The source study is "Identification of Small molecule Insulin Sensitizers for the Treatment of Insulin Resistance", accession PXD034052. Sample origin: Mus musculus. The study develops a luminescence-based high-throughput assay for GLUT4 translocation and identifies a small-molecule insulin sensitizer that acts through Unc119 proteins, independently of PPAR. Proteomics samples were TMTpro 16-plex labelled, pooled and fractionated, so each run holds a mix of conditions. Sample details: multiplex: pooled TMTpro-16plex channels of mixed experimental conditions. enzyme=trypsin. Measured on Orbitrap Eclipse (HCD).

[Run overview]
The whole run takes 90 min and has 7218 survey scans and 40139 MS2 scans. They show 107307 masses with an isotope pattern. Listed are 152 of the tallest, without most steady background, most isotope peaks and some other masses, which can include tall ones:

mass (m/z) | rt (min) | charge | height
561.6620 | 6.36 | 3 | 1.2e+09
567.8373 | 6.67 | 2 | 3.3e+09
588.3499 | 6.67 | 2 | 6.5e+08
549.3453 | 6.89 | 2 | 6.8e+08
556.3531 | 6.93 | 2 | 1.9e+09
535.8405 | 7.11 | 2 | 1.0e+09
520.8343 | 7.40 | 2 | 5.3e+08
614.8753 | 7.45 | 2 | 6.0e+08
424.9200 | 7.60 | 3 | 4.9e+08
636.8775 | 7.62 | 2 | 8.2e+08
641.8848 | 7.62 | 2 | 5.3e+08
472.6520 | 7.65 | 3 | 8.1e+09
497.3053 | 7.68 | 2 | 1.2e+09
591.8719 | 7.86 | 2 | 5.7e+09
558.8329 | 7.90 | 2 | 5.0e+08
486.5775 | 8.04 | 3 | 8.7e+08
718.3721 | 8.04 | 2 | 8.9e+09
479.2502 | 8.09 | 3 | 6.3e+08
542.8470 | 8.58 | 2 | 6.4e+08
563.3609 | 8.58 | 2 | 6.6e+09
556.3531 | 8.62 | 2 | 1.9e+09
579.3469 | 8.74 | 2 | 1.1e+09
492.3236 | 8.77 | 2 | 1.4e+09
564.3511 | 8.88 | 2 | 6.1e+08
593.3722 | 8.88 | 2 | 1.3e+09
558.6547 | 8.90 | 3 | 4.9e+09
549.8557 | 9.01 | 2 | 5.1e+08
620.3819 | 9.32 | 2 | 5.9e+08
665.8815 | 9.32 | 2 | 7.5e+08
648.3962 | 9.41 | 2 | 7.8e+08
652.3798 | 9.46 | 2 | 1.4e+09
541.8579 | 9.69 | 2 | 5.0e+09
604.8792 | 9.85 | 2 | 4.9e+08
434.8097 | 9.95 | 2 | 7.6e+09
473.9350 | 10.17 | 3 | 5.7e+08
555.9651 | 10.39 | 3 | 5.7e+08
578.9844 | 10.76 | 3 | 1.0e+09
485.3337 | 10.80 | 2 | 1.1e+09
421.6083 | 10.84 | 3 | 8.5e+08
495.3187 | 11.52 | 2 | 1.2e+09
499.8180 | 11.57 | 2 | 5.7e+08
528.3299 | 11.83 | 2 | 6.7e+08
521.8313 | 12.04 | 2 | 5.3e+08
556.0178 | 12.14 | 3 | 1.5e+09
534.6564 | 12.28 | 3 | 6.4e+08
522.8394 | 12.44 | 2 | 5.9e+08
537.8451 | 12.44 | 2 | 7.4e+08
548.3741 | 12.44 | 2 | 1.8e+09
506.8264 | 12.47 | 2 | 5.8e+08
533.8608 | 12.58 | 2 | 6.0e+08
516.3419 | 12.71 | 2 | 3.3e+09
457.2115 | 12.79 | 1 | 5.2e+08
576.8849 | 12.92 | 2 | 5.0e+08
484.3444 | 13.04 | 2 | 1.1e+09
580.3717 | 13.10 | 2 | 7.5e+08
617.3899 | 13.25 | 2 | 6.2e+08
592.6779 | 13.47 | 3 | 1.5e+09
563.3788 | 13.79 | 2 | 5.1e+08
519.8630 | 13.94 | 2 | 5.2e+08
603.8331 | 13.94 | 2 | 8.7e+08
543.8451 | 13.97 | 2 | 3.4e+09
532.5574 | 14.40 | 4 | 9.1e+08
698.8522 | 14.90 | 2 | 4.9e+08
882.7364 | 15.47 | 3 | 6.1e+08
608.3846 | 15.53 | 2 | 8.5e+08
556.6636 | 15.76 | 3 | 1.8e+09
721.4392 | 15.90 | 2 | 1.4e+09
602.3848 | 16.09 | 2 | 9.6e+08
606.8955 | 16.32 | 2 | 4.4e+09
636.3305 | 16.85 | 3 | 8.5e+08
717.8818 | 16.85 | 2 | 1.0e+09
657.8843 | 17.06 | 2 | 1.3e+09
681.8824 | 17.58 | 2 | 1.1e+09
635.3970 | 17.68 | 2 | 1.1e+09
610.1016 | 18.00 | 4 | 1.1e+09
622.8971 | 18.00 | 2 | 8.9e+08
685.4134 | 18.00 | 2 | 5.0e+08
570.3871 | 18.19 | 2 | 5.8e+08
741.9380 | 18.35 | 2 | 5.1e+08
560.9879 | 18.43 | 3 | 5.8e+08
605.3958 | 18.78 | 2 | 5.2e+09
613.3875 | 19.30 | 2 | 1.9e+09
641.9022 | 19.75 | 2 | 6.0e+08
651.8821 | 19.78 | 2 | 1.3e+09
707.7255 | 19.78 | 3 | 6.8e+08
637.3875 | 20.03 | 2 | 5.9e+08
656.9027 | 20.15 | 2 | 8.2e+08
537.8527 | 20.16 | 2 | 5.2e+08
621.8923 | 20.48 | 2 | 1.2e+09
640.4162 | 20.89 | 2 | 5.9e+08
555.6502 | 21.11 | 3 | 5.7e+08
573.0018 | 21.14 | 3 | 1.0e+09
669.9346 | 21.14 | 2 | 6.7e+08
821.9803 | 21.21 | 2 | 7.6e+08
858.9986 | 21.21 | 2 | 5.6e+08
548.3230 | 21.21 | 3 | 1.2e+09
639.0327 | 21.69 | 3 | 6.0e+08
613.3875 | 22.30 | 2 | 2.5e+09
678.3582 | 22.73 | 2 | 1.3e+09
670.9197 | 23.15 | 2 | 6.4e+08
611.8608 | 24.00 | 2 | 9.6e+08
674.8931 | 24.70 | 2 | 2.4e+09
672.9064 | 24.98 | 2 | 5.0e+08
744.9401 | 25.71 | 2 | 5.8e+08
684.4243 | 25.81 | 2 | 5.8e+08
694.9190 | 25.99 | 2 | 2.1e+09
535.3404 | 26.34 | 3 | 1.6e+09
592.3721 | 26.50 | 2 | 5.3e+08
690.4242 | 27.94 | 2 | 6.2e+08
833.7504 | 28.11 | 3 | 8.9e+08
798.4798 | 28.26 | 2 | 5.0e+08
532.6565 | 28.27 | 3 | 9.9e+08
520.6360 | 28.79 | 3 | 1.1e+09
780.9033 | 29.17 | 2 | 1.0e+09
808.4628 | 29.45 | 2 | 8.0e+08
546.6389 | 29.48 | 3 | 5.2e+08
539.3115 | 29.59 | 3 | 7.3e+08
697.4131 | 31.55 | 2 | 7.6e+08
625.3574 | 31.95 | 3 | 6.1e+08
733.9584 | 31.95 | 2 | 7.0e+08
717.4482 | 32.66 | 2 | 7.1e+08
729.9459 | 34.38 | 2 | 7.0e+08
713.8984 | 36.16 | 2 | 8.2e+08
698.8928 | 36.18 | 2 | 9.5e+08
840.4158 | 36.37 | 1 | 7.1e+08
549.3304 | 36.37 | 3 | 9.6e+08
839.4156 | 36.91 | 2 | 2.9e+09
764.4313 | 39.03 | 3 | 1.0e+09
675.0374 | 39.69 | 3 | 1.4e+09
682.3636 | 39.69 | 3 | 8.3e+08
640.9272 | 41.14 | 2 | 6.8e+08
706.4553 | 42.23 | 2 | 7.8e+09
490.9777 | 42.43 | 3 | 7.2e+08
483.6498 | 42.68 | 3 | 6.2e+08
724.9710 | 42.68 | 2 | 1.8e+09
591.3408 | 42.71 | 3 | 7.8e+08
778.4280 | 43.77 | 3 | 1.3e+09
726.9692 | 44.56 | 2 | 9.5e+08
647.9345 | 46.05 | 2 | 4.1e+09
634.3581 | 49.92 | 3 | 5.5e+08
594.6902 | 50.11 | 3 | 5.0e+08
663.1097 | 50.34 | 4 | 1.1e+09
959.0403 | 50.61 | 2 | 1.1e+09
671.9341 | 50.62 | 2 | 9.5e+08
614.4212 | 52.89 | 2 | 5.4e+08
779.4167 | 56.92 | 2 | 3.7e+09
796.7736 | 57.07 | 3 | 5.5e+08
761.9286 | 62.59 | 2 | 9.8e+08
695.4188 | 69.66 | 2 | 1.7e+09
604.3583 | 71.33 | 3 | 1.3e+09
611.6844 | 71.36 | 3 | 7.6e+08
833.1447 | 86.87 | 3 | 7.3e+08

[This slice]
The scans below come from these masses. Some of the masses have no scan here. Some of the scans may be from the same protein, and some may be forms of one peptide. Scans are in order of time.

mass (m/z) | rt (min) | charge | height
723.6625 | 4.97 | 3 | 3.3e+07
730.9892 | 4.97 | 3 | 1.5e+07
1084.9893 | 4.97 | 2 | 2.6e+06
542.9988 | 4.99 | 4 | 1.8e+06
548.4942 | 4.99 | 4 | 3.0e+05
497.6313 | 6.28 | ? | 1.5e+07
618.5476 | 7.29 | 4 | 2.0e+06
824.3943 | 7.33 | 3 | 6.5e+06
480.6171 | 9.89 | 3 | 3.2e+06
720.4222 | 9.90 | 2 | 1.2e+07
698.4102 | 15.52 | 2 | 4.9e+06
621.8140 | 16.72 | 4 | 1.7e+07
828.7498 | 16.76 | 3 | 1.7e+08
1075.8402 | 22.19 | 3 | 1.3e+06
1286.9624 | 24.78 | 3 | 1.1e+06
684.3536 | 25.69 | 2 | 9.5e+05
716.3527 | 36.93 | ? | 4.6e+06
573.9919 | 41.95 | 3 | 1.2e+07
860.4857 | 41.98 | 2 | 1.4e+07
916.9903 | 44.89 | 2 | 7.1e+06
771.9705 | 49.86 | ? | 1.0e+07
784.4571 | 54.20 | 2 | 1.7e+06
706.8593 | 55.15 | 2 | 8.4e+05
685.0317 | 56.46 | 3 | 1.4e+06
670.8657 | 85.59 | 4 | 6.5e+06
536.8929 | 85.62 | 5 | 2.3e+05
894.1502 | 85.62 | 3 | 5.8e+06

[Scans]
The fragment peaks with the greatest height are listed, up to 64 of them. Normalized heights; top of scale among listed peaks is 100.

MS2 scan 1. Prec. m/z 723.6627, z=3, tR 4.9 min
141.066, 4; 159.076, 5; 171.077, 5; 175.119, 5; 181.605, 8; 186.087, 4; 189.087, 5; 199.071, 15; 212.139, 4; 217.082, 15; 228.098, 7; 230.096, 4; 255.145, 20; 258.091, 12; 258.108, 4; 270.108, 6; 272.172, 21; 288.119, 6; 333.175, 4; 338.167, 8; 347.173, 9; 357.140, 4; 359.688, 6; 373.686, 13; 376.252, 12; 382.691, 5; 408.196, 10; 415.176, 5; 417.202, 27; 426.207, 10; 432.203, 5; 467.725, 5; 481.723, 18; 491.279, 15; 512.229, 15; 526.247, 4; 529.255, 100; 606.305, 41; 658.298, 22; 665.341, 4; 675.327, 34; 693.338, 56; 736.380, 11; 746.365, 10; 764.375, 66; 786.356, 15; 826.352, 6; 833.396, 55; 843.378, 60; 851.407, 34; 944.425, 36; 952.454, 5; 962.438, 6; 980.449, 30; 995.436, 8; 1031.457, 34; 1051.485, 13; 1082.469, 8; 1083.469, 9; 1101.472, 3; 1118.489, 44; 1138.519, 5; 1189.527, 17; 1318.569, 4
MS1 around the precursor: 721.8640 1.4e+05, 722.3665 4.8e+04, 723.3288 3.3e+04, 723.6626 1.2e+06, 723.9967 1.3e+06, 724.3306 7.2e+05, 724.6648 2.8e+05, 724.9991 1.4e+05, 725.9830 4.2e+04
Fragment annotation:
175.119: y1 +R
272.172: y2 +P
432.203: y3 +C[+57.0215]
529.255: y4 +P
658.298: y5 +E
786.356: y6 +Q
843.378: y7 +G
944.425: y8 +T
1031.457: y9 +S
1118.489: y10 +S
1189.527: y11 +A
1318.569: y12 +E
376.252: b1 +[+304.2071]-A
491.279: b2 +D
606.305: b3 +D
693.338: b4 +S
764.375: b5 +A
851.407: b6 +S
980.449: b7 +E
1051.485: b8 +A
1138.519: b9 +S
255.145: y2-NH3
415.176: y3-NH3
512.229: y4-NH3
826.352: y7-NH3
1101.472: y10-NH3
675.327: b4-H2O
746.365: b5-H2O
833.396: b6-H2O
962.438: b7-H2O
665.341: a4
736.380: a5
952.454: a7
141.066: SA-H2O internal
159.076: SA internal
171.077: ST-H2O internal
186.087: GQ internal
189.087: ST internal
199.071: SE-H2O internal
217.082: SE internal
230.096: PC[+57.0215]-CO internal
258.091: PC[+57.0215] internal
258.108: QE internal
270.108: ASE-H2O internal
288.119: ASE internal
Potential peptides:
1. [+304.2071]-ADDSASEASSTGQEPC[+57.0215]PR (confident, 99%)

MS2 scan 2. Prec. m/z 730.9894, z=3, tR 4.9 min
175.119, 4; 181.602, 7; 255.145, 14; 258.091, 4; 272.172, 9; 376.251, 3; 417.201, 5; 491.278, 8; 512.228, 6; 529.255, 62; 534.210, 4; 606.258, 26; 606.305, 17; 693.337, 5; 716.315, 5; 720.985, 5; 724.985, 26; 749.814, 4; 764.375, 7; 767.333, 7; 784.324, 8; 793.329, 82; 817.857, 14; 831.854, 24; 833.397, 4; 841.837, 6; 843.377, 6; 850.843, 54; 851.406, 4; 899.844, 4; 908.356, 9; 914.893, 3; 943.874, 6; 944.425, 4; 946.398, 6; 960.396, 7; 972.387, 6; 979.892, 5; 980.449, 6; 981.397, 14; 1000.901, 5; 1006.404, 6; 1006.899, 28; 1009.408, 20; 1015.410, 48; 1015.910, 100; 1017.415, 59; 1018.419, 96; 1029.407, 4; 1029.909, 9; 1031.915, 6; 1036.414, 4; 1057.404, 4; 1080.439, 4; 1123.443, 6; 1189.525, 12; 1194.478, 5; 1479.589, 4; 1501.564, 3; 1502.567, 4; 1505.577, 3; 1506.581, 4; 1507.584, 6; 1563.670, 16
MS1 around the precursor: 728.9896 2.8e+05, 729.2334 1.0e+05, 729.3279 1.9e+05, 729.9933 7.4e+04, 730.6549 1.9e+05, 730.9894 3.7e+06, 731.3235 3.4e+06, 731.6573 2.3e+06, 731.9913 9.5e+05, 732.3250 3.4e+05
Against scan 1, the neutral mass is about 21.98 Da heavier. The peaks in common include scan 1's b5, b6, y1, y2, y4, y7, y8 and y11.
Fragment annotation:
175.119: y1 +R
272.172: y2 +P
529.255: y4 +PC[+57.0215]
843.377: y7 +GQE
944.425: y8 +T
1189.525: y11 +ASS
749.814: y14^2 +ASE[+21.9819]
793.329: y15^2 +S
850.843: y16^2 +D
908.356: y17^2 +D
376.251: b1 +[+304.2071]-A
491.278: b2 +D
606.305: b3 +D
693.337: b4 +S
764.375: b5 +A
851.406: b6 +S
255.145: y2-NH3
512.228: y4-NH3
784.324: y15-H2O^2
841.837: y16-H2O^2
899.844: y17-NH3^2
833.397: b6-H2O
724.985: precursor-H2O^3
Potential peptides:
1. [+304.2071]-ADDSASEASSTGQEPC[+57.0215]PR plus a sodium ion in place of a proton (+21.982 Da), site not determined (fairly confident, 90%)

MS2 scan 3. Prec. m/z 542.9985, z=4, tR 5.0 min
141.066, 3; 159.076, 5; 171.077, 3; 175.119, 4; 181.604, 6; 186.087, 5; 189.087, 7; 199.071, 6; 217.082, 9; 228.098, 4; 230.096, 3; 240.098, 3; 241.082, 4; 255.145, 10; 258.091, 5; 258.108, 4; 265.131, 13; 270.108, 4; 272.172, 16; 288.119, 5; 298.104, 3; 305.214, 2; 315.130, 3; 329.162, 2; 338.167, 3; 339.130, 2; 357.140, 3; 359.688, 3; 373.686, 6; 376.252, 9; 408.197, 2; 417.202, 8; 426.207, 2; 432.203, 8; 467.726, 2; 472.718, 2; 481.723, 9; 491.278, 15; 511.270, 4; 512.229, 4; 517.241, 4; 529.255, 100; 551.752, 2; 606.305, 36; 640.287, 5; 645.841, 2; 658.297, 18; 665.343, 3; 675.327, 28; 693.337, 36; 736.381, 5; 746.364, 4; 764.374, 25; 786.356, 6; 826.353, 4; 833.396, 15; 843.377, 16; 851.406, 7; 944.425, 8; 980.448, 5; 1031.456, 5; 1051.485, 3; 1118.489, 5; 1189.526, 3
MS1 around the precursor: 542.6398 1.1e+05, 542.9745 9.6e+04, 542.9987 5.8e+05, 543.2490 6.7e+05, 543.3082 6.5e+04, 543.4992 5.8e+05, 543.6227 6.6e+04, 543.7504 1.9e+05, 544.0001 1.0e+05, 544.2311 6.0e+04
Same neutral mass as scan 1, at another charge and at about the same time. Shared peaks include that scan's y4, y5, y6, y7, y8, y9, y10 and y11.
Fragment annotation:
175.119: y1 +R
272.172: y2 +P
432.203: y3 +C[+57.0215]
529.255: y4 +P
265.131: y4^2
658.297: y5 +E
786.356: y6 +Q
843.377: y7 +G
944.425: y8 +T
472.718: y8^2
1031.456: y9 +S
1118.489: y10 +S
1189.526: y11 +A
376.252: b1 +[+304.2071]-A
491.278: b2 +D
606.305: b3 +D
693.337: b4 +S
764.374: b5 +A
851.406: b6 +S
980.448: b7 +E
1051.485: b8 +A
255.145: y2-NH3
512.229: y4-NH3
640.287: y5-H2O
826.353: y7-NH3
675.327: b4-H2O
746.364: b5-H2O
833.396: b6-H2O
665.343: a4
736.381: a5
141.066: SA-H2O internal
159.076: SA internal
171.077: ST-H2O internal
186.087: GQ internal
189.087: ST internal
199.071: SE-H2O internal
217.082: SE internal
230.096: PC[+57.0215]-CO internal
240.098: QE-H2O internal
258.091: PC[+57.0215] internal
258.108: QE internal
270.108: ASE-H2O internal
288.119: ASE internal
315.130: GQE internal
305.214: cleaved tag
Potential peptides:
1. [+304.2071]-ADDSASEASSTGQEPC[+57.0215]PR (confident, 99%)

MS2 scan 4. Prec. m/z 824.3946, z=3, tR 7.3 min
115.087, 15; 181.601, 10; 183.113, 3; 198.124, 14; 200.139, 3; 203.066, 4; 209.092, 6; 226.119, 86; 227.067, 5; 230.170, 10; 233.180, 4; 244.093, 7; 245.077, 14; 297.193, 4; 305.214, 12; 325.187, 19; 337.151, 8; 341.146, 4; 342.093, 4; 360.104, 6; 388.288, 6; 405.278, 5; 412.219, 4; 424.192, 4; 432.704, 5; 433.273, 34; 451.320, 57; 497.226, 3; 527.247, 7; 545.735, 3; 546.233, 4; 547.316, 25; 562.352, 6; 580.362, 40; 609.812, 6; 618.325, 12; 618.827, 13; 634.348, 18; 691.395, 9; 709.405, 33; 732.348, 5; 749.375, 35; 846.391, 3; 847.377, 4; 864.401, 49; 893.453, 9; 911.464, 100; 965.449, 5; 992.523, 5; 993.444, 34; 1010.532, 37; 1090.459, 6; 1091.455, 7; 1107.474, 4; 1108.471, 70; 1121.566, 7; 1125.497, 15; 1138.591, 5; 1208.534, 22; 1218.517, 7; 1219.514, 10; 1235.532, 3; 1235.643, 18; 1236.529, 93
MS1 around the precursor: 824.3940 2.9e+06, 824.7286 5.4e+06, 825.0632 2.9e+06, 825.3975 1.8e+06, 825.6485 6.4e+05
Fragment annotation:
451.320: y1 +K[+304.2071]
580.362: y2 +E
709.405: y3 +E
911.464: y5 +SD
1010.532: y6 +V
1138.591: y7 +Q
1235.643: y8 +P
618.325: y8^2
433.273: b1 +[+304.2071]-Q
547.316: b2 +N
634.348: b3 +S
749.375: b4 +D
864.401: b5 +D
993.444: b6 +E
1108.471: b7 +D
1236.529: b8 +Q
562.352: y2-H2O
691.395: y3-H2O
893.453: y5-H2O
992.523: y6-H2O
1121.566: y7-NH3
609.812: y8-NH3^2
732.348: b4-NH3
846.391: b5-H2O
847.377: b5-NH3
1090.459: b7-H2O
1091.455: b7-NH3
1218.517: b8-H2O
1219.514: b8-NH3
405.278: a1
965.449: a6
1208.534: a8
198.124: QP-CO internal
203.066: SD internal
226.119: QP internal
227.067: DE-H2O internal
244.093: DQ internal
245.077: DE internal
325.187: PQV internal
341.146: DQP internal
342.093: DDE-H2O internal
360.104: DDE internal
412.219: PQVS internal
527.247: PQVSD internal
305.214: cleaved tag
618.827: y8^2 iso1
Potential peptides:
1. [+304.2071]-QNSDDEDQPQVSDEEK[+304.2071] (confident, 99%)

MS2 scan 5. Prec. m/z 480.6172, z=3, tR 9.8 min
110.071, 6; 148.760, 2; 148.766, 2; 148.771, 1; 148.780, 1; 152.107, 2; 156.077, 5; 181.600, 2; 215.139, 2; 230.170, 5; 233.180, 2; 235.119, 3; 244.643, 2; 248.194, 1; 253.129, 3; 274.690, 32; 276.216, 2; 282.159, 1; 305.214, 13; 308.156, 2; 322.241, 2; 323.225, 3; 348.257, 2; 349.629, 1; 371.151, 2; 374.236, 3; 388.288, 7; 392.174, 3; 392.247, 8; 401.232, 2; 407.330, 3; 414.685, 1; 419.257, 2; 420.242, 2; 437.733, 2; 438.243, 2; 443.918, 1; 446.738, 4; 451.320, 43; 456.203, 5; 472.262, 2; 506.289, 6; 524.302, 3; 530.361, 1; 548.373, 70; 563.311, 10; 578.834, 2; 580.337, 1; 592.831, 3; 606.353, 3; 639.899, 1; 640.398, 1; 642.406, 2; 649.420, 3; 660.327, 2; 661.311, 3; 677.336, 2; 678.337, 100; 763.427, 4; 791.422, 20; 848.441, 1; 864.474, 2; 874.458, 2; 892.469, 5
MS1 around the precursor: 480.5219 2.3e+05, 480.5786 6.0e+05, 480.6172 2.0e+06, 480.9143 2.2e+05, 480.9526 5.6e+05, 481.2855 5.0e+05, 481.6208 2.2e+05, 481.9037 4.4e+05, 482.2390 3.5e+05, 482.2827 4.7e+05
Fragment annotation:
451.320: y1 +K[+304.2071]
548.373: y2 +P
274.690: y2^2
649.420: y3 +T
392.247: b1 +[+304.2071]-S
506.289: b2 +N
563.311: b3 +G
678.337: b4 +D
791.422: b5 +L
892.469: b6 +T
530.361: y2-H2O
660.327: b4-H2O
661.311: b4-NH3
874.458: b6-H2O
763.427: a5
864.474: a6
215.139: LT internal
305.214: cleaved tag
Potential peptides:
1. [+304.2071]-SNGDLTPK[+304.2071] (confident, 99%)

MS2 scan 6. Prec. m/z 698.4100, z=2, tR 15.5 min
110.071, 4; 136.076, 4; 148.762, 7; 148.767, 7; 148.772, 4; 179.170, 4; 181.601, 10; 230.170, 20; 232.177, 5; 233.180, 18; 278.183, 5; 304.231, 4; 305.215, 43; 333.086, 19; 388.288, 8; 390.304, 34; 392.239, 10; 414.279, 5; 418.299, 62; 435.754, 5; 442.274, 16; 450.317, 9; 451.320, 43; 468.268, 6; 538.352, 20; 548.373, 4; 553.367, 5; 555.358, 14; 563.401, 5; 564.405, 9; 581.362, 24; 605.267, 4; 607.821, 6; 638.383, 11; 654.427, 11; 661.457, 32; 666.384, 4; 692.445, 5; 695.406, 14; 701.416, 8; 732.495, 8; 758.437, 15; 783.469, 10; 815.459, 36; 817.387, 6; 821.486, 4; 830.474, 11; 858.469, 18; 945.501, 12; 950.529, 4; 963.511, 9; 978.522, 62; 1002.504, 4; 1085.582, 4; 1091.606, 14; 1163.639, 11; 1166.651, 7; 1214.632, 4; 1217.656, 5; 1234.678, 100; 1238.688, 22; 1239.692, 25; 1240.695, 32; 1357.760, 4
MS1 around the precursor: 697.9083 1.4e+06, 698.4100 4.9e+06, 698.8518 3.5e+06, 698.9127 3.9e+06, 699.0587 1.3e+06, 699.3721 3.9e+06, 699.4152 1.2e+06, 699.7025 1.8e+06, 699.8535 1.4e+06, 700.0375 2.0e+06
Fragment annotation:
451.320: y1 +K[+304.2071]
538.352: y2 +S
701.416: y3 +Y
758.437: y4 +G
815.459: y5 +G
978.522: y6 +Y
418.299: b1 +[+304.2071]-I
581.362: b2 +Y
638.383: b3 +G
695.406: b4 +G
858.469: b5 +Y
945.501: b6 +S
390.304: a1
553.367: a2
830.474: a5
136.076: imm Y
305.215: cleaved tag
Potential peptides:
1. [+304.2071]-IYGGYSK[+304.2071] (confident, 99%)

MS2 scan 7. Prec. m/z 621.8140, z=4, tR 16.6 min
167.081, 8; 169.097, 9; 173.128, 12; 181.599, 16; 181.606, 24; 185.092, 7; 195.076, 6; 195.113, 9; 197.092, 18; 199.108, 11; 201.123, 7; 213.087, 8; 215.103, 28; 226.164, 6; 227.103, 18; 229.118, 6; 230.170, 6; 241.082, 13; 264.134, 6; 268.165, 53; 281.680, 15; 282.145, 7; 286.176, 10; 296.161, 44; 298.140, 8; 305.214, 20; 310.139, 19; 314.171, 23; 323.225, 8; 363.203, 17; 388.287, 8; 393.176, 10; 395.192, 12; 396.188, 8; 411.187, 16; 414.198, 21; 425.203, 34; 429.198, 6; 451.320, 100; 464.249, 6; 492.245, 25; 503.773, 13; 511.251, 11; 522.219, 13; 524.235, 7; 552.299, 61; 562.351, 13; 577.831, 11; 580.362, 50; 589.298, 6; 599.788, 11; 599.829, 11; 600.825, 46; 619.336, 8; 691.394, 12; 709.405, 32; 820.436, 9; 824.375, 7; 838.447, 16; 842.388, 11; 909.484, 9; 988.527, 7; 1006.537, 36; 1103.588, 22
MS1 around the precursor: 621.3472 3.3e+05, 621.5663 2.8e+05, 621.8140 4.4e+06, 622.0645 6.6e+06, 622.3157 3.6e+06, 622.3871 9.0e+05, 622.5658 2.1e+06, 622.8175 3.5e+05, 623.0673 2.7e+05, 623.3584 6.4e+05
Fragment annotation:
451.320: y1 +K[+304.2071]
226.164: y1^2
580.362: y2 +E
709.405: y3 +E
838.447: y4 +E
909.484: y5 +A
1006.537: y6 +P
503.773: y6^2
1103.588: y7 +P
552.299: y7^2
600.825: y8^2 +P
215.103: b2 +[+42.0106]-AT
314.171: b3 +V
562.351: y2-H2O
281.680: y2-H2O^2
691.394: y3-H2O
820.436: y4-H2O
988.527: y6-H2O
197.092: b2-H2O
296.161: b3-H2O
425.203: b4-H2O
286.176: a3
169.097: PA internal
173.128: TV-CO internal
195.113: PP internal
199.108: TP internal
201.123: TV internal
227.103: EP internal
229.118: VE internal
298.140: PAE internal
363.203: PPPA internal
395.192: PPAE internal
414.198: PTTN internal
429.198: PETT internal
492.245: PPPAE internal
511.251: PTTNP internal
524.235: PPAEE internal
305.214: cleaved tag
Potential peptides:
1. [+42.0106]-ATVEPETTPTTNPPPAEEEK[+304.2071] (confident, 99%)

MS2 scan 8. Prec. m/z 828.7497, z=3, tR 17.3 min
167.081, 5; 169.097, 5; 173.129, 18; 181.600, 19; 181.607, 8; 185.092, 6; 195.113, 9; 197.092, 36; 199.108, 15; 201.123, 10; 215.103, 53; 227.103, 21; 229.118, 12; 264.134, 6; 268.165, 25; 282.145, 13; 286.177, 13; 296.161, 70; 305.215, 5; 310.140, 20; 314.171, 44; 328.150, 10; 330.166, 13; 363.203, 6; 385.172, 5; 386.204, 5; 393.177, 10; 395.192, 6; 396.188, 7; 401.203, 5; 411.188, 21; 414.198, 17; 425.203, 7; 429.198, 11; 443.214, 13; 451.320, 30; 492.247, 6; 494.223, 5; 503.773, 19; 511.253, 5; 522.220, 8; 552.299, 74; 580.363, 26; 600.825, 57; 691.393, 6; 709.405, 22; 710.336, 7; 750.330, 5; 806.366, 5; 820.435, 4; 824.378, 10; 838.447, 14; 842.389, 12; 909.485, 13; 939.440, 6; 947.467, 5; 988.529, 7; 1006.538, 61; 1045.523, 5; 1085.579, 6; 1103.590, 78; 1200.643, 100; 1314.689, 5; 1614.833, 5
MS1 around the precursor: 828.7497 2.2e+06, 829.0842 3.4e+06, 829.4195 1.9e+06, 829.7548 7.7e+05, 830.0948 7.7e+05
Same neutral mass as scan 7, at another charge. Recurring here: scan 7's y3, y4, y5, y6, y6^2, y7, y7^2 and y8^2.
Fragment annotation:
451.320: y1 +K[+304.2071]
580.363: y2 +E
709.405: y3 +E
838.447: y4 +E
909.485: y5 +A
1006.538: y6 +P
503.773: y6^2
1103.590: y7 +P
552.299: y7^2
1200.643: y8 +P
600.825: y8^2
1314.689: y9 +N
215.103: b2 +[+42.0106]-AT
314.171: b3 +V
443.214: b4 +E
691.393: y3-H2O
820.435: y4-H2O
988.529: y6-H2O
1085.579: y7-H2O
197.092: b2-H2O
296.161: b3-H2O
425.203: b4-H2O
286.177: a3
169.097: PA internal
173.129: TV-CO internal
195.113: PP internal
199.108: TP internal
201.123: TV internal
227.103: EP internal
229.118: VE internal
310.140: PET-H2O internal
328.150: PET internal
330.166: TVE internal
363.203: PPPA internal
395.192: PPAE internal
401.203: TTPT internal
414.198: PTTN internal
429.198: PETT internal
492.247: PPPAE internal
511.253: PTTNP internal
305.215: cleaved tag
Potential peptides:
1. [+42.0106]-ATVEPETTPTTNPPPAEEEK[+304.2071] (confident, 99%)

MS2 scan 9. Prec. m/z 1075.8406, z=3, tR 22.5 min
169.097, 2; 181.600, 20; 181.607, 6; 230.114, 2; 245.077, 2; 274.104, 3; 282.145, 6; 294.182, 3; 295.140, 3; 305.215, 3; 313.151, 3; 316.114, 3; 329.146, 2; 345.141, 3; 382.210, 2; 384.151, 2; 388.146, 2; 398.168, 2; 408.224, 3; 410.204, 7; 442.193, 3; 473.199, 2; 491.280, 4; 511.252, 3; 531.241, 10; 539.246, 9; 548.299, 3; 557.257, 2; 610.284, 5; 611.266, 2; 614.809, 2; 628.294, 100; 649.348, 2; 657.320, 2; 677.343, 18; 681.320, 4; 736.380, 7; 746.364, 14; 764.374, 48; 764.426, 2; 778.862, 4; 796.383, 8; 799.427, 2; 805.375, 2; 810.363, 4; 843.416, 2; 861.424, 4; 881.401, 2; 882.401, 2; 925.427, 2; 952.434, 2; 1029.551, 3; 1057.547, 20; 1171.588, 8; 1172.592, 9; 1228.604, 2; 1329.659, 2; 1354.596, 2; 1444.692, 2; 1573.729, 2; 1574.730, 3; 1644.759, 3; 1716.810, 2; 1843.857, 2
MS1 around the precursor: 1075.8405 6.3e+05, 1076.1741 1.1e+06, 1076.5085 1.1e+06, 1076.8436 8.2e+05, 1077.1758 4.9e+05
Fragment annotation:
531.241: y5
628.294: y6 +P
796.383: y8 +PA
925.427: y9 +E
491.280: b2 +[+304.2071]-GE
548.299: b3 +G
677.343: b4 +E
764.374: b5 +S
861.424: b6 +P
1057.547: b8 +PV
1171.588: b9 +N
1228.604: b10 +G
1329.659: b11 +T
1444.692: b12 +D
1573.729: b13 +E
1644.759: b14 +A
1843.857: b17 +AGA
329.146: y3-H2O
610.284: y6-H2O
611.266: y6-NH3
681.320: y7-H2O
746.364: b5-H2O
843.416: b6-H2O
649.348: a4
736.380: a5
1029.551: a8
169.097: PA internal
230.114: GAT internal
245.077: DE internal
274.104: GES internal
282.145: SPP internal
294.182: PPV internal
295.140: PSQ-H2O internal
313.151: PSQ internal
316.114: EGE internal
345.141: SQE internal
388.146: NGTD internal
408.224: PPVN internal
410.204: PPSQ internal
442.193: PSQE internal
539.246: PPSQE internal
305.215: cleaved tag
1172.592: b9 iso1
1574.730: b13 iso1
Potential peptides:
1. [+304.2071]-GEGESPPVNGTDEAAGATGDAIEPAPPSQEA (confident, 99%)

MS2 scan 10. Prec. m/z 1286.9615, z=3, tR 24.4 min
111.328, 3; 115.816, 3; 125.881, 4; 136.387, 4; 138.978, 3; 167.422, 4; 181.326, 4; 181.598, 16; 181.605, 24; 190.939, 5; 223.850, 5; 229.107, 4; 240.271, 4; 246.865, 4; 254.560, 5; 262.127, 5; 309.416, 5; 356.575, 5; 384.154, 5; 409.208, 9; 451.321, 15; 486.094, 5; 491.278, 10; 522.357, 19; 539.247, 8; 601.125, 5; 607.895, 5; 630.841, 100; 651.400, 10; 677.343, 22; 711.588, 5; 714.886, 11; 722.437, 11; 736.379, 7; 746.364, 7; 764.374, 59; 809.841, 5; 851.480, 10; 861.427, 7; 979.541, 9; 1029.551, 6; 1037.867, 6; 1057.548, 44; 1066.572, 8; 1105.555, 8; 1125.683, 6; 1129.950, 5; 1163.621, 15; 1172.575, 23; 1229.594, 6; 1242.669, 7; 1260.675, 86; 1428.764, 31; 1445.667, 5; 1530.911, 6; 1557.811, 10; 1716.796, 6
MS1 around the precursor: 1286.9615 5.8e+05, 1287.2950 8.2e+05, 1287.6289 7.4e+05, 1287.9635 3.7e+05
Compared with scan 9, this peptide measures about 633.36 Da heavier. Shared peaks include that scan's b2, b4, b5, b6 and b8.
Fragment annotation:
451.321: y1 +K[+304.2071]
522.357: y2 +A
651.400: y3 +E
722.437: y4 +A
851.480: y5 +E
979.541: y6 +Q
1066.572: y7 +S
1163.621: y8 +P
1260.675: y9 +P
630.841: y9^2
1428.764: y11 +PA
714.886: y11^2
1557.811: y12 +E
491.278: b2 +[+304.2071]-GE
677.343: b4 +GE
764.374: b5 +S
861.427: b6 +P
1057.548: b8 +PV
1172.575: b9 +N[+0.9840]
1229.594: b10 +G
1445.667: b12 +TD
1716.796: b15 +EAA
1242.669: y9-H2O
746.364: b5-H2O
736.379: a5
1029.551: a8
409.208: PPVN[+0.9840] internal
539.247: PPSQE internal
Potential peptides:
1. [+304.2071]-GEGESPPVN[+0.9840]GTDEAAGATGDAIEPAPPSQEAEAK[+304.2071] (confident, 99%)

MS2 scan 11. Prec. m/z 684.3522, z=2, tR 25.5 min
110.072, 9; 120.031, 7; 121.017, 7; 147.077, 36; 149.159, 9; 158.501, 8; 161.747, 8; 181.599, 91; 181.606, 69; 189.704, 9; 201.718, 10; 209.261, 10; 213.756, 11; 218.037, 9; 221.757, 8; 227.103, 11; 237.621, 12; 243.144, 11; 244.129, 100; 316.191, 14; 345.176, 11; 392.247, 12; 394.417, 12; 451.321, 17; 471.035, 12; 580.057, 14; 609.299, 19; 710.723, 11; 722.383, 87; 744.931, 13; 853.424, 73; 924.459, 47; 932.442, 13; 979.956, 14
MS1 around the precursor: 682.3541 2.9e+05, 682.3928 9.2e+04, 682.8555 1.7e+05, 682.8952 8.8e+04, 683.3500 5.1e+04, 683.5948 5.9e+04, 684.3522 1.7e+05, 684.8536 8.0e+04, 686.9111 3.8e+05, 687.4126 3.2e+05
Fragment annotation:
147.077: y1 +Q
244.129: y2 +P
345.176: y3 +T
392.247: b1 +[+304.2071]-S
609.299: b3 +GC[+57.0215]
722.383: b4 +L
853.424: b5 +M
924.459: b6 +A
227.103: y2-NH3
Potential peptides:
1. [+304.2071]-SGC[+57.0215]LMAVTPQ (confident, 99%)

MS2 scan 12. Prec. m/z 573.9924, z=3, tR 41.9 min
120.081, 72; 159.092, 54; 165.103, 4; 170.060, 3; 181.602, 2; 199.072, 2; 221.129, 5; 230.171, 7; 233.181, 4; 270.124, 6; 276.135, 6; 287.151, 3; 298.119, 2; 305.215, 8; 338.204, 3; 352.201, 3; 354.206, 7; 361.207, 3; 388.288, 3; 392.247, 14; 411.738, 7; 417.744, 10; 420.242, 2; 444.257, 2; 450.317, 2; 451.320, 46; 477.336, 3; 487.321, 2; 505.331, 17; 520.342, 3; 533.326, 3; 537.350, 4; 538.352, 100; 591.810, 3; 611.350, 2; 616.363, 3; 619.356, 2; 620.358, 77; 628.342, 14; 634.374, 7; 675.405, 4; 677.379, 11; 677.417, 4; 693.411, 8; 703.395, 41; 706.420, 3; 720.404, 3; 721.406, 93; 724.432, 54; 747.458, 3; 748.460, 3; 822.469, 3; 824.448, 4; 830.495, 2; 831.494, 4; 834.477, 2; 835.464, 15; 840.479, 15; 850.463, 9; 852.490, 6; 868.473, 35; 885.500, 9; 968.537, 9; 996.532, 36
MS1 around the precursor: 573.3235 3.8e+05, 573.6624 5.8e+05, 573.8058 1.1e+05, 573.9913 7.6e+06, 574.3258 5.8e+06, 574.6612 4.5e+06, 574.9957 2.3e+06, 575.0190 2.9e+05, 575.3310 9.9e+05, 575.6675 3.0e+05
Fragment annotation:
451.320: y1 +K[+304.2071]
538.352: y2 +S
724.432: y3 +W
852.490: y4 +Q
392.247: b1 +[+304.2071]-S
505.331: b2 +L
620.358: b3 +D
721.406: b4 +T
868.473: b5 +F
996.532: b6 +Q
520.342: y2-H2O
706.420: y3-H2O
354.206: y3-NH3^2
834.477: y4-H2O
835.464: y4-NH3
417.744: y4-H2O^2
487.321: b2-H2O
703.395: b4-H2O
850.463: b5-H2O
477.336: a2
693.411: a4
840.479: a5
968.537: a6
276.135: FQ internal
120.081: imm F
159.092: imm W
305.215: cleaved tag
Potential peptides:
1. [+304.2071]-SLDTFQWSK[+304.2071] (confident, 99%)

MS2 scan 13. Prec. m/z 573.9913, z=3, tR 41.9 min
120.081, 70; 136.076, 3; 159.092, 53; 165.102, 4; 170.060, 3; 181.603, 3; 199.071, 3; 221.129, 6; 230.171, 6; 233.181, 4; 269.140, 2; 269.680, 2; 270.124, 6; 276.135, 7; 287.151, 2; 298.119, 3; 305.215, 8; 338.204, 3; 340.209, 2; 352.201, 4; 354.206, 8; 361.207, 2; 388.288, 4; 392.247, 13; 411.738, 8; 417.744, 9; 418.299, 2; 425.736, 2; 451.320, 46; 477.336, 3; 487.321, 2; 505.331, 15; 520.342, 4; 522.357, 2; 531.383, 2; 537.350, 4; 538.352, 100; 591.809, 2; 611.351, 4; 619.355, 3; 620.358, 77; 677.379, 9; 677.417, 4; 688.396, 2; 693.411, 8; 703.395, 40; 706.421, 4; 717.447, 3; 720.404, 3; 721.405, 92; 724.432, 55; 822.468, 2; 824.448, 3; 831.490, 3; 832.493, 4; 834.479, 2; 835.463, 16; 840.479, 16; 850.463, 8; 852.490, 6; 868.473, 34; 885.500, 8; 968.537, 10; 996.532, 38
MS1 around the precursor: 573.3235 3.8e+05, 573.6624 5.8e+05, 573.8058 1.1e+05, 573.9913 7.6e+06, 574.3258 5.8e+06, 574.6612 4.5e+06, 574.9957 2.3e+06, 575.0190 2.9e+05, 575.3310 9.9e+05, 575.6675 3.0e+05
The same precursor as scan 12 and at about the same time. Recurring here: scan 12's b3, b4, b5, b6, y1, y2, y3 and y4.
Fragment annotation:
451.320: y1 +K[+304.2071]
538.352: y2 +S
269.680: y2^2
724.432: y3 +W
852.490: y4 +Q
392.247: b1 +[+304.2071]-S
505.331: b2 +L
620.358: b3 +D
721.405: b4 +T
868.473: b5 +F
996.532: b6 +Q
520.342: y2-H2O
706.421: y3-H2O
354.206: y3-NH3^2
834.479: y4-H2O
835.463: y4-NH3
417.744: y4-H2O^2
487.321: b2-H2O
703.395: b4-H2O
850.463: b5-H2O
477.336: a2
693.411: a4
840.479: a5
968.537: a6
276.135: FQ internal
120.081: imm F
159.092: imm W
305.215: cleaved tag
Potential peptides:
1. [+304.2071]-SLDTFQWSK[+304.2071] (confident, 99%)

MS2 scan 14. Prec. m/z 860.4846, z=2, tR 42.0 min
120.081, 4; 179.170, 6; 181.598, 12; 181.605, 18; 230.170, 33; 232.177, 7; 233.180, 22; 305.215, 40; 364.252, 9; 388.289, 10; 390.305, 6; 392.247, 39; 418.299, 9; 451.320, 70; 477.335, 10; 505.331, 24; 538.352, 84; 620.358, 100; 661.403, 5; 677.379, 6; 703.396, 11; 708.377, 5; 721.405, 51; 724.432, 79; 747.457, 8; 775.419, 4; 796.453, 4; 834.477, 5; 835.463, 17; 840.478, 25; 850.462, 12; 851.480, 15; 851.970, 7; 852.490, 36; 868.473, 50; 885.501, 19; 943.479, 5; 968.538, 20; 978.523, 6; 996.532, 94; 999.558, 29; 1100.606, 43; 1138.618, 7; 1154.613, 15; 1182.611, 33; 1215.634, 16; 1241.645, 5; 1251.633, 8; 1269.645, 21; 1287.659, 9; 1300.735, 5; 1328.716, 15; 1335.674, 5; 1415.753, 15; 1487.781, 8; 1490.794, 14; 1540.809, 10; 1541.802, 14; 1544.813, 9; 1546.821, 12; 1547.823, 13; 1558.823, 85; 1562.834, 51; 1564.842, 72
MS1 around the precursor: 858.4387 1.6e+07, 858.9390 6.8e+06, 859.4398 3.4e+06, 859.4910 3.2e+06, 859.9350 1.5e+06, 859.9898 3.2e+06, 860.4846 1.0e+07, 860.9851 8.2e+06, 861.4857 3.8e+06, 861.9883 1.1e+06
Same neutral mass as scan 12, at another charge and at about the same time. Recurring here: scan 12's b3, b4, b5, b6, y1, y2, y3 and y4.
Fragment annotation:
451.320: y1 +K[+304.2071]
538.352: y2 +S
724.432: y3 +W
852.490: y4 +Q
999.558: y5 +F
1100.606: y6 +T
1215.634: y7 +D
1328.716: y8 +L
392.247: b1 +[+304.2071]-S
505.331: b2 +L
620.358: b3 +D
721.405: b4 +T
868.473: b5 +F
996.532: b6 +Q
1182.611: b7 +W
1269.645: b8 +S
834.477: y4-H2O
835.463: y4-NH3
703.396: b4-H2O
850.462: b5-H2O
978.523: b6-H2O
1251.633: b8-H2O
364.252: a1
477.335: a2
840.478: a5
968.538: a6
1154.613: a7
1241.645: a8
851.480: precursor-H2O^2
851.970: precursor-NH3^2
120.081: imm F
305.215: cleaved tag
Potential peptides:
1. [+304.2071]-SLDTFQWSK[+304.2071] (confident, 99%)

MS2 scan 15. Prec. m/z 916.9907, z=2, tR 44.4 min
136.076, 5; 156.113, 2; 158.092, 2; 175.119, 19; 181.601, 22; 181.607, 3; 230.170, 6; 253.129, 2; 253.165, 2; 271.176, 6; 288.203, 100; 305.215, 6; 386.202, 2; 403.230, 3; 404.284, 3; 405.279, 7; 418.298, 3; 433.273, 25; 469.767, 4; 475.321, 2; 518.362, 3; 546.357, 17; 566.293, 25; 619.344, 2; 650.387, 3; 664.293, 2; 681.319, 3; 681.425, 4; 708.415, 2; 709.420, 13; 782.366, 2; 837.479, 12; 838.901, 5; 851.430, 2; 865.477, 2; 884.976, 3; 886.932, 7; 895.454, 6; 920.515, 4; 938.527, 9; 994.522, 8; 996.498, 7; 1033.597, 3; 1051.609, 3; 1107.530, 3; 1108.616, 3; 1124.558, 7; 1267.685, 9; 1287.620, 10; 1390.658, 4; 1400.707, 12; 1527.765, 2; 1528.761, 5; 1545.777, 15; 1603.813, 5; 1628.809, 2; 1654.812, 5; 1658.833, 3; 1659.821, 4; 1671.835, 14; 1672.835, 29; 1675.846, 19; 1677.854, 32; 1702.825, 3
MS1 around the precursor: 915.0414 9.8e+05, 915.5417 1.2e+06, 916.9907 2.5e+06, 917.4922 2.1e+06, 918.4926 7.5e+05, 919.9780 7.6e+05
Fragment annotation:
175.119: y1 +R
288.203: y2 +I
403.230: y3 +D
566.293: y4 +Y
681.319: y5 +D
782.366: y6 +T
895.454: y7 +L
996.498: y8 +T
1124.558: y9 +Q
1287.620: y10 +Y
1400.707: y11 +L
433.273: b1 +[+304.2071]-Q
546.357: b2 +L
709.420: b3 +Y
837.479: b4 +Q
938.527: b5 +T
1051.609: b6 +L
1267.685: b8 +TD
1545.777: b10 +YD
158.092: y1-NH3
271.176: y2-NH3
386.202: y3-NH3
664.293: y5-NH3
1107.530: y9-NH3
920.515: b5-H2O
1033.597: b6-H2O
1527.765: b10-H2O
1528.761: b10-NH3
405.279: a1
518.362: a2
681.425: a3
136.076: imm Y
305.215: cleaved tag
Potential peptides:
1. [+304.2071]-QLYQTLTDYDIR (confident, 99%)

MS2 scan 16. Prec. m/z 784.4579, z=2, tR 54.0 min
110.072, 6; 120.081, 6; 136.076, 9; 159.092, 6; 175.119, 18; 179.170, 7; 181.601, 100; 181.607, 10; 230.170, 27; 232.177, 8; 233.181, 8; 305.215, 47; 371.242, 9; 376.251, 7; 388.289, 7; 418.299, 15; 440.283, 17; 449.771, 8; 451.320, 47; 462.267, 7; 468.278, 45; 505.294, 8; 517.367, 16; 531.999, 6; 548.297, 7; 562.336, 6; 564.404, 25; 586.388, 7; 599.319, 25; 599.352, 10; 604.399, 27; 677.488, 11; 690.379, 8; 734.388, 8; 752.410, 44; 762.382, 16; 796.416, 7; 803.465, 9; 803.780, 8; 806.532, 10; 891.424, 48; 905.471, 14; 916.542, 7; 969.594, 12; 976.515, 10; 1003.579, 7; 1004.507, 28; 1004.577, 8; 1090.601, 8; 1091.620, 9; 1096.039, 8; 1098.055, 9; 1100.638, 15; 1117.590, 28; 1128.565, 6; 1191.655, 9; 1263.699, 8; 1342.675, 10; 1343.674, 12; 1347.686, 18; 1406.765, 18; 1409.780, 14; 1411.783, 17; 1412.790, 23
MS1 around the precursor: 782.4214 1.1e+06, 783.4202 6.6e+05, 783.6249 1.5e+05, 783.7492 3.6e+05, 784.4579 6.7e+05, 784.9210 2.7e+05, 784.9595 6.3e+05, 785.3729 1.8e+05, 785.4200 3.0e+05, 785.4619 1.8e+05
Fragment annotation:
451.320: y1 +K[+304.2071]
564.404: y2 +L
677.488: y3 +I
806.532: y4 +E
969.594: y5 +Y
1100.638: y6 +M
468.278: b1 +[+304.2071]-Y
599.319: b2 +M
762.382: b3 +Y
891.424: b4 +E
1004.507: b5 +I
1117.590: b6 +L
440.283: a1
734.388: a3
976.515: a5
136.076: imm Y
305.215: cleaved tag
Potential peptides:
1. [+304.2071]-YMYEILK[+304.2071] (tentative, 50%)
2. [+304.2071]-YMYELLK[+304.2071] (tentative, 50%)
I/L variants: identical fragment masses.

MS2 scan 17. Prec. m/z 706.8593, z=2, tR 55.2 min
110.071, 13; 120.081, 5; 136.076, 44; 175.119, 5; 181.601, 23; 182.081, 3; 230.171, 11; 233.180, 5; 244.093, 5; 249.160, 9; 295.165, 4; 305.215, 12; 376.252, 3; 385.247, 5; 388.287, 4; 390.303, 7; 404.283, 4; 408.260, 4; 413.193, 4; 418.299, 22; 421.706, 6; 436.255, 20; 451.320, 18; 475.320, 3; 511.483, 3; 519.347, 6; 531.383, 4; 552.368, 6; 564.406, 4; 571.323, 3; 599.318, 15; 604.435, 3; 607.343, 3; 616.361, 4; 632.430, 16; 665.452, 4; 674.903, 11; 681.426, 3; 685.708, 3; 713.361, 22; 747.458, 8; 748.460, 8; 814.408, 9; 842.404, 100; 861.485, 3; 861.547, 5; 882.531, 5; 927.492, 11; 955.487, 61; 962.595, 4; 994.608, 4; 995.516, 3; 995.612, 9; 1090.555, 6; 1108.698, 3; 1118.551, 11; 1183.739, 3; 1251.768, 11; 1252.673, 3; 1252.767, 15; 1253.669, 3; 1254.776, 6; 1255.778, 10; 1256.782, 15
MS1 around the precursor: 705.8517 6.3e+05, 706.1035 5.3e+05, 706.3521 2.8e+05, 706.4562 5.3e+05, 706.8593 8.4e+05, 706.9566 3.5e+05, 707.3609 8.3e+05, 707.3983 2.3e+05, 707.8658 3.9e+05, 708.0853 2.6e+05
Fragment annotation:
182.081: y1 +Y
295.165: y2 +I
436.255: b1 +[+304.2071]-M
599.318: b2 +Y
713.361: b3 +N
842.404: b4 +E
955.487: b5 +L
1118.551: b6 +Y
408.260: a1
814.408: a4
927.492: a5
1090.555: a6
244.093: NE internal
136.076: imm Y
305.215: cleaved tag
Potential peptides:
1. [+304.2071]-MYNELYIY (confident, 99%)

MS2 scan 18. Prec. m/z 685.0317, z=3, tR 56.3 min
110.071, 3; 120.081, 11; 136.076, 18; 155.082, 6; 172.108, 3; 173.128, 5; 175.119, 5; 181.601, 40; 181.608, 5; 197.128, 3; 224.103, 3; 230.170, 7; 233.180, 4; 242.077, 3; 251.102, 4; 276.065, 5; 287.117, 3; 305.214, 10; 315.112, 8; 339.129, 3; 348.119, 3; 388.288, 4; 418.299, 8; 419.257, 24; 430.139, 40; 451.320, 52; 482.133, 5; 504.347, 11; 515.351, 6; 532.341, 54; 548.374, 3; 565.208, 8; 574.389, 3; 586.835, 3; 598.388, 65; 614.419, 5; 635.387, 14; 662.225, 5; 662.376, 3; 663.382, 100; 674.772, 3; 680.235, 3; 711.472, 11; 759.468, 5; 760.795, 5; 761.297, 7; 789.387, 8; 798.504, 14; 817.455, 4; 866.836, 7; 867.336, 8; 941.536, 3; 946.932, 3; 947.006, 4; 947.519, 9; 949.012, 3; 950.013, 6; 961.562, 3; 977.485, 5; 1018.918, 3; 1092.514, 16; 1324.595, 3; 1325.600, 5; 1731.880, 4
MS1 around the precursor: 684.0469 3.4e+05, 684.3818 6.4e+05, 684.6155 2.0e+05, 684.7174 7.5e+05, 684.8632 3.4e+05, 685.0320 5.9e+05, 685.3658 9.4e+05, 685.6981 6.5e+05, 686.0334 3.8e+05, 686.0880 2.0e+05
Fragment annotation:
451.320: y1 +K[+304.2071]
598.388: y2 +F
711.472: y3 +L
798.504: y4 +S
961.562: y5 +Y
419.257: b1 +[+304.2071]-N
532.341: b2 +L
663.382: b3 +M
817.455: b5 +PG
977.485: b6 +C[+57.0215]
1092.514: b7 +D
1324.595: b9-H2O
504.347: a2
635.387: a3
155.082: PG internal
251.102: YS internal
276.065: C[+57.0215]D internal
315.112: PGC[+57.0215] internal
430.139: PGC[+57.0215]D internal
680.235: PGC[+57.0215]DYS internal
120.081: imm F
136.076: imm Y
305.214: cleaved tag
Potential peptides:
1. [+304.2071]-NLMPGC[+57.0215]DYSLFK[+304.2071] (confident, 99%)

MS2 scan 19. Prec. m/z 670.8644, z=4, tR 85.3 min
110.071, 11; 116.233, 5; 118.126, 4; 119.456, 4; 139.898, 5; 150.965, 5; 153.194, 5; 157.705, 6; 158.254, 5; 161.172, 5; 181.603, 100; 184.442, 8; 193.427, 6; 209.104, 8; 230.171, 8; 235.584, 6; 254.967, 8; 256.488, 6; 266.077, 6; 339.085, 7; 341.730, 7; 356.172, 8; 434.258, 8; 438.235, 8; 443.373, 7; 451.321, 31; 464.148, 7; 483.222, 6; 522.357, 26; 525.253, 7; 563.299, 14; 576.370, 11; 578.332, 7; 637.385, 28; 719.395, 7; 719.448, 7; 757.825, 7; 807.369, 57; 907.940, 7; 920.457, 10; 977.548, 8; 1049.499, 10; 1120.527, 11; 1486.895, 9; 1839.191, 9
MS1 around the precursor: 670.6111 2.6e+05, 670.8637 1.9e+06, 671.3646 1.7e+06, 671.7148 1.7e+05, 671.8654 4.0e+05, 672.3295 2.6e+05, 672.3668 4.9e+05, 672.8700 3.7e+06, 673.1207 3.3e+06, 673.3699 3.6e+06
Fragment annotation:
451.321: y1 +K[+304.2071]
522.357: y2 +A
637.385: y3 +D
434.258: b1 +[+304.2071]-E
563.299: b2 +E
807.369: b4 +ED
920.457: b5 +L
1049.499: b6 +E
1120.527: b7 +A
356.172: AHF internal
110.071: imm H
Potential peptides:
1. [+304.2071]-EEEDLEALIAHFQTLDAK[+304.2071] (confident, 99%)

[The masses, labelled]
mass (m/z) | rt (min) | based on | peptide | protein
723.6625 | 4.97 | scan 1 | [+304.2071]-ADDSASEASSTGQEPC[+57.0215]PR | Klhdc4
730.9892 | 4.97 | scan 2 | [+304.2071]-ADDSASEASSTGQEPC[+57.0215]PR, carrying a sodium ion in place of a proton (+21.982 Da) at an undetermined site | Klhdc4
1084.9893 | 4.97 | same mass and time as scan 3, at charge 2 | [+304.2071]-ADDSASEASSTGQEPC[+57.0215]PR | Klhdc4
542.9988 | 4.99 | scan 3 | [+304.2071]-ADDSASEASSTGQEPC[+57.0215]PR | Klhdc4
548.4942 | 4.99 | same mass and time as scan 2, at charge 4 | [+304.2071]-ADDSASEASSTGQEPC[+57.0215]PR with a sodium ion in place of a proton (+21.982 Da) (unlocalised) | Klhdc4
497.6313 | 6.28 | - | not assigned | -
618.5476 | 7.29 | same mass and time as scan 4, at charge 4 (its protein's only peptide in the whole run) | [+304.2071]-QNSDDEDQPQVSDEEK[+304.2071] | Leo1 (rests on one peptide)
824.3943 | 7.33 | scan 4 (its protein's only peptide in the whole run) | [+304.2071]-QNSDDEDQPQVSDEEK[+304.2071] | Leo1 (rests on one peptide)
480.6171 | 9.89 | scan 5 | [+304.2071]-SNGDLTPK[+304.2071] | Marcksl1
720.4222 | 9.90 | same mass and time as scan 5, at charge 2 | [+304.2071]-SNGDLTPK[+304.2071] | Marcksl1
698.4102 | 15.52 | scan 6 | [+304.2071]-IYGGYSK[+304.2071] | Klhdc4
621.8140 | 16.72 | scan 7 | [+42.0106]-ATVEPETTPTTNPPPAEEEK[+304.2071] | Eif4e
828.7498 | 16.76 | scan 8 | [+42.0106]-ATVEPETTPTTNPPPAEEEK[+304.2071] | Eif4e
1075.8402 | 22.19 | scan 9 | [+304.2071]-GEGESPPVNGTDEAAGATGDAIEPAPPSQEA | Marcksl1
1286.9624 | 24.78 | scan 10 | [+304.2071]-GEGESPPVN[+0.9840]GTDEAAGATGDAIEPAPPSQEAEAK[+304.2071] | Marcksl1
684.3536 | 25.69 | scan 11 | [+304.2071]-SGC[+57.0215]LMAVTPQ | Klhdc4
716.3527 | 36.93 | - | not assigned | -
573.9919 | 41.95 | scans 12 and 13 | [+304.2071]-SLDTFQWSK[+304.2071] | Klhdc4
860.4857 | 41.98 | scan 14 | [+304.2071]-SLDTFQWSK[+304.2071] | Klhdc4
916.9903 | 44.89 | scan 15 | [+304.2071]-QLYQTLTDYDIR | Csnk2a1
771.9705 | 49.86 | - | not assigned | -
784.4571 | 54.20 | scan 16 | [+304.2071]-YMYEILK[+304.2071] (I or L uncertain) | Csnk2a1 (or a close relative)
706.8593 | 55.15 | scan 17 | [+304.2071]-MYNELYIY | Klhdc4
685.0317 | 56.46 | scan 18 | [+304.2071]-NLMPGC[+57.0215]DYSLFK[+304.2071] | Eif4e
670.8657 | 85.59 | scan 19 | [+304.2071]-EEEDLEALIAHFQTLDAK[+304.2071] | Klhdc4
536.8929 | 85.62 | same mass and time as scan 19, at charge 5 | [+304.2071]-EEEDLEALIAHFQTLDAK[+304.2071] | Klhdc4
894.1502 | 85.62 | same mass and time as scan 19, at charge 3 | [+304.2071]-EEEDLEALIAHFQTLDAK[+304.2071] | Klhdc4

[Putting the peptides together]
- Scans 1, 2, 3, 6, 11, 12, 13, 14, 17 and 19: 6 peptides of Kelch domain-containing protein 4 (Klhdc4, Q921I2). These scans cover residues 32-49, 93-100, 212-220, 232-241, 246-252 and 415-432 of its 584 residues.
- Scans 5, 9 and 10: 3 peptides of MARCKS-related protein (Marcksl1, P28667). These scans cover residues 36-77 of its 200 residues.
- Scans 7, 8 and 18: 2 peptides of Eukaryotic translation initiation factor 4E (Eif4e, P63073). These scans cover residues 2-21 and 84-95 of its 217 residues.
- Scans 15 and 16: 2 peptides of Casein kinase II subunit alpha (Csnk2a1, Q60737). These scans cover residues 123-134 and 136-142 of its 391 residues. 1 of the peptides could also come from a close relative.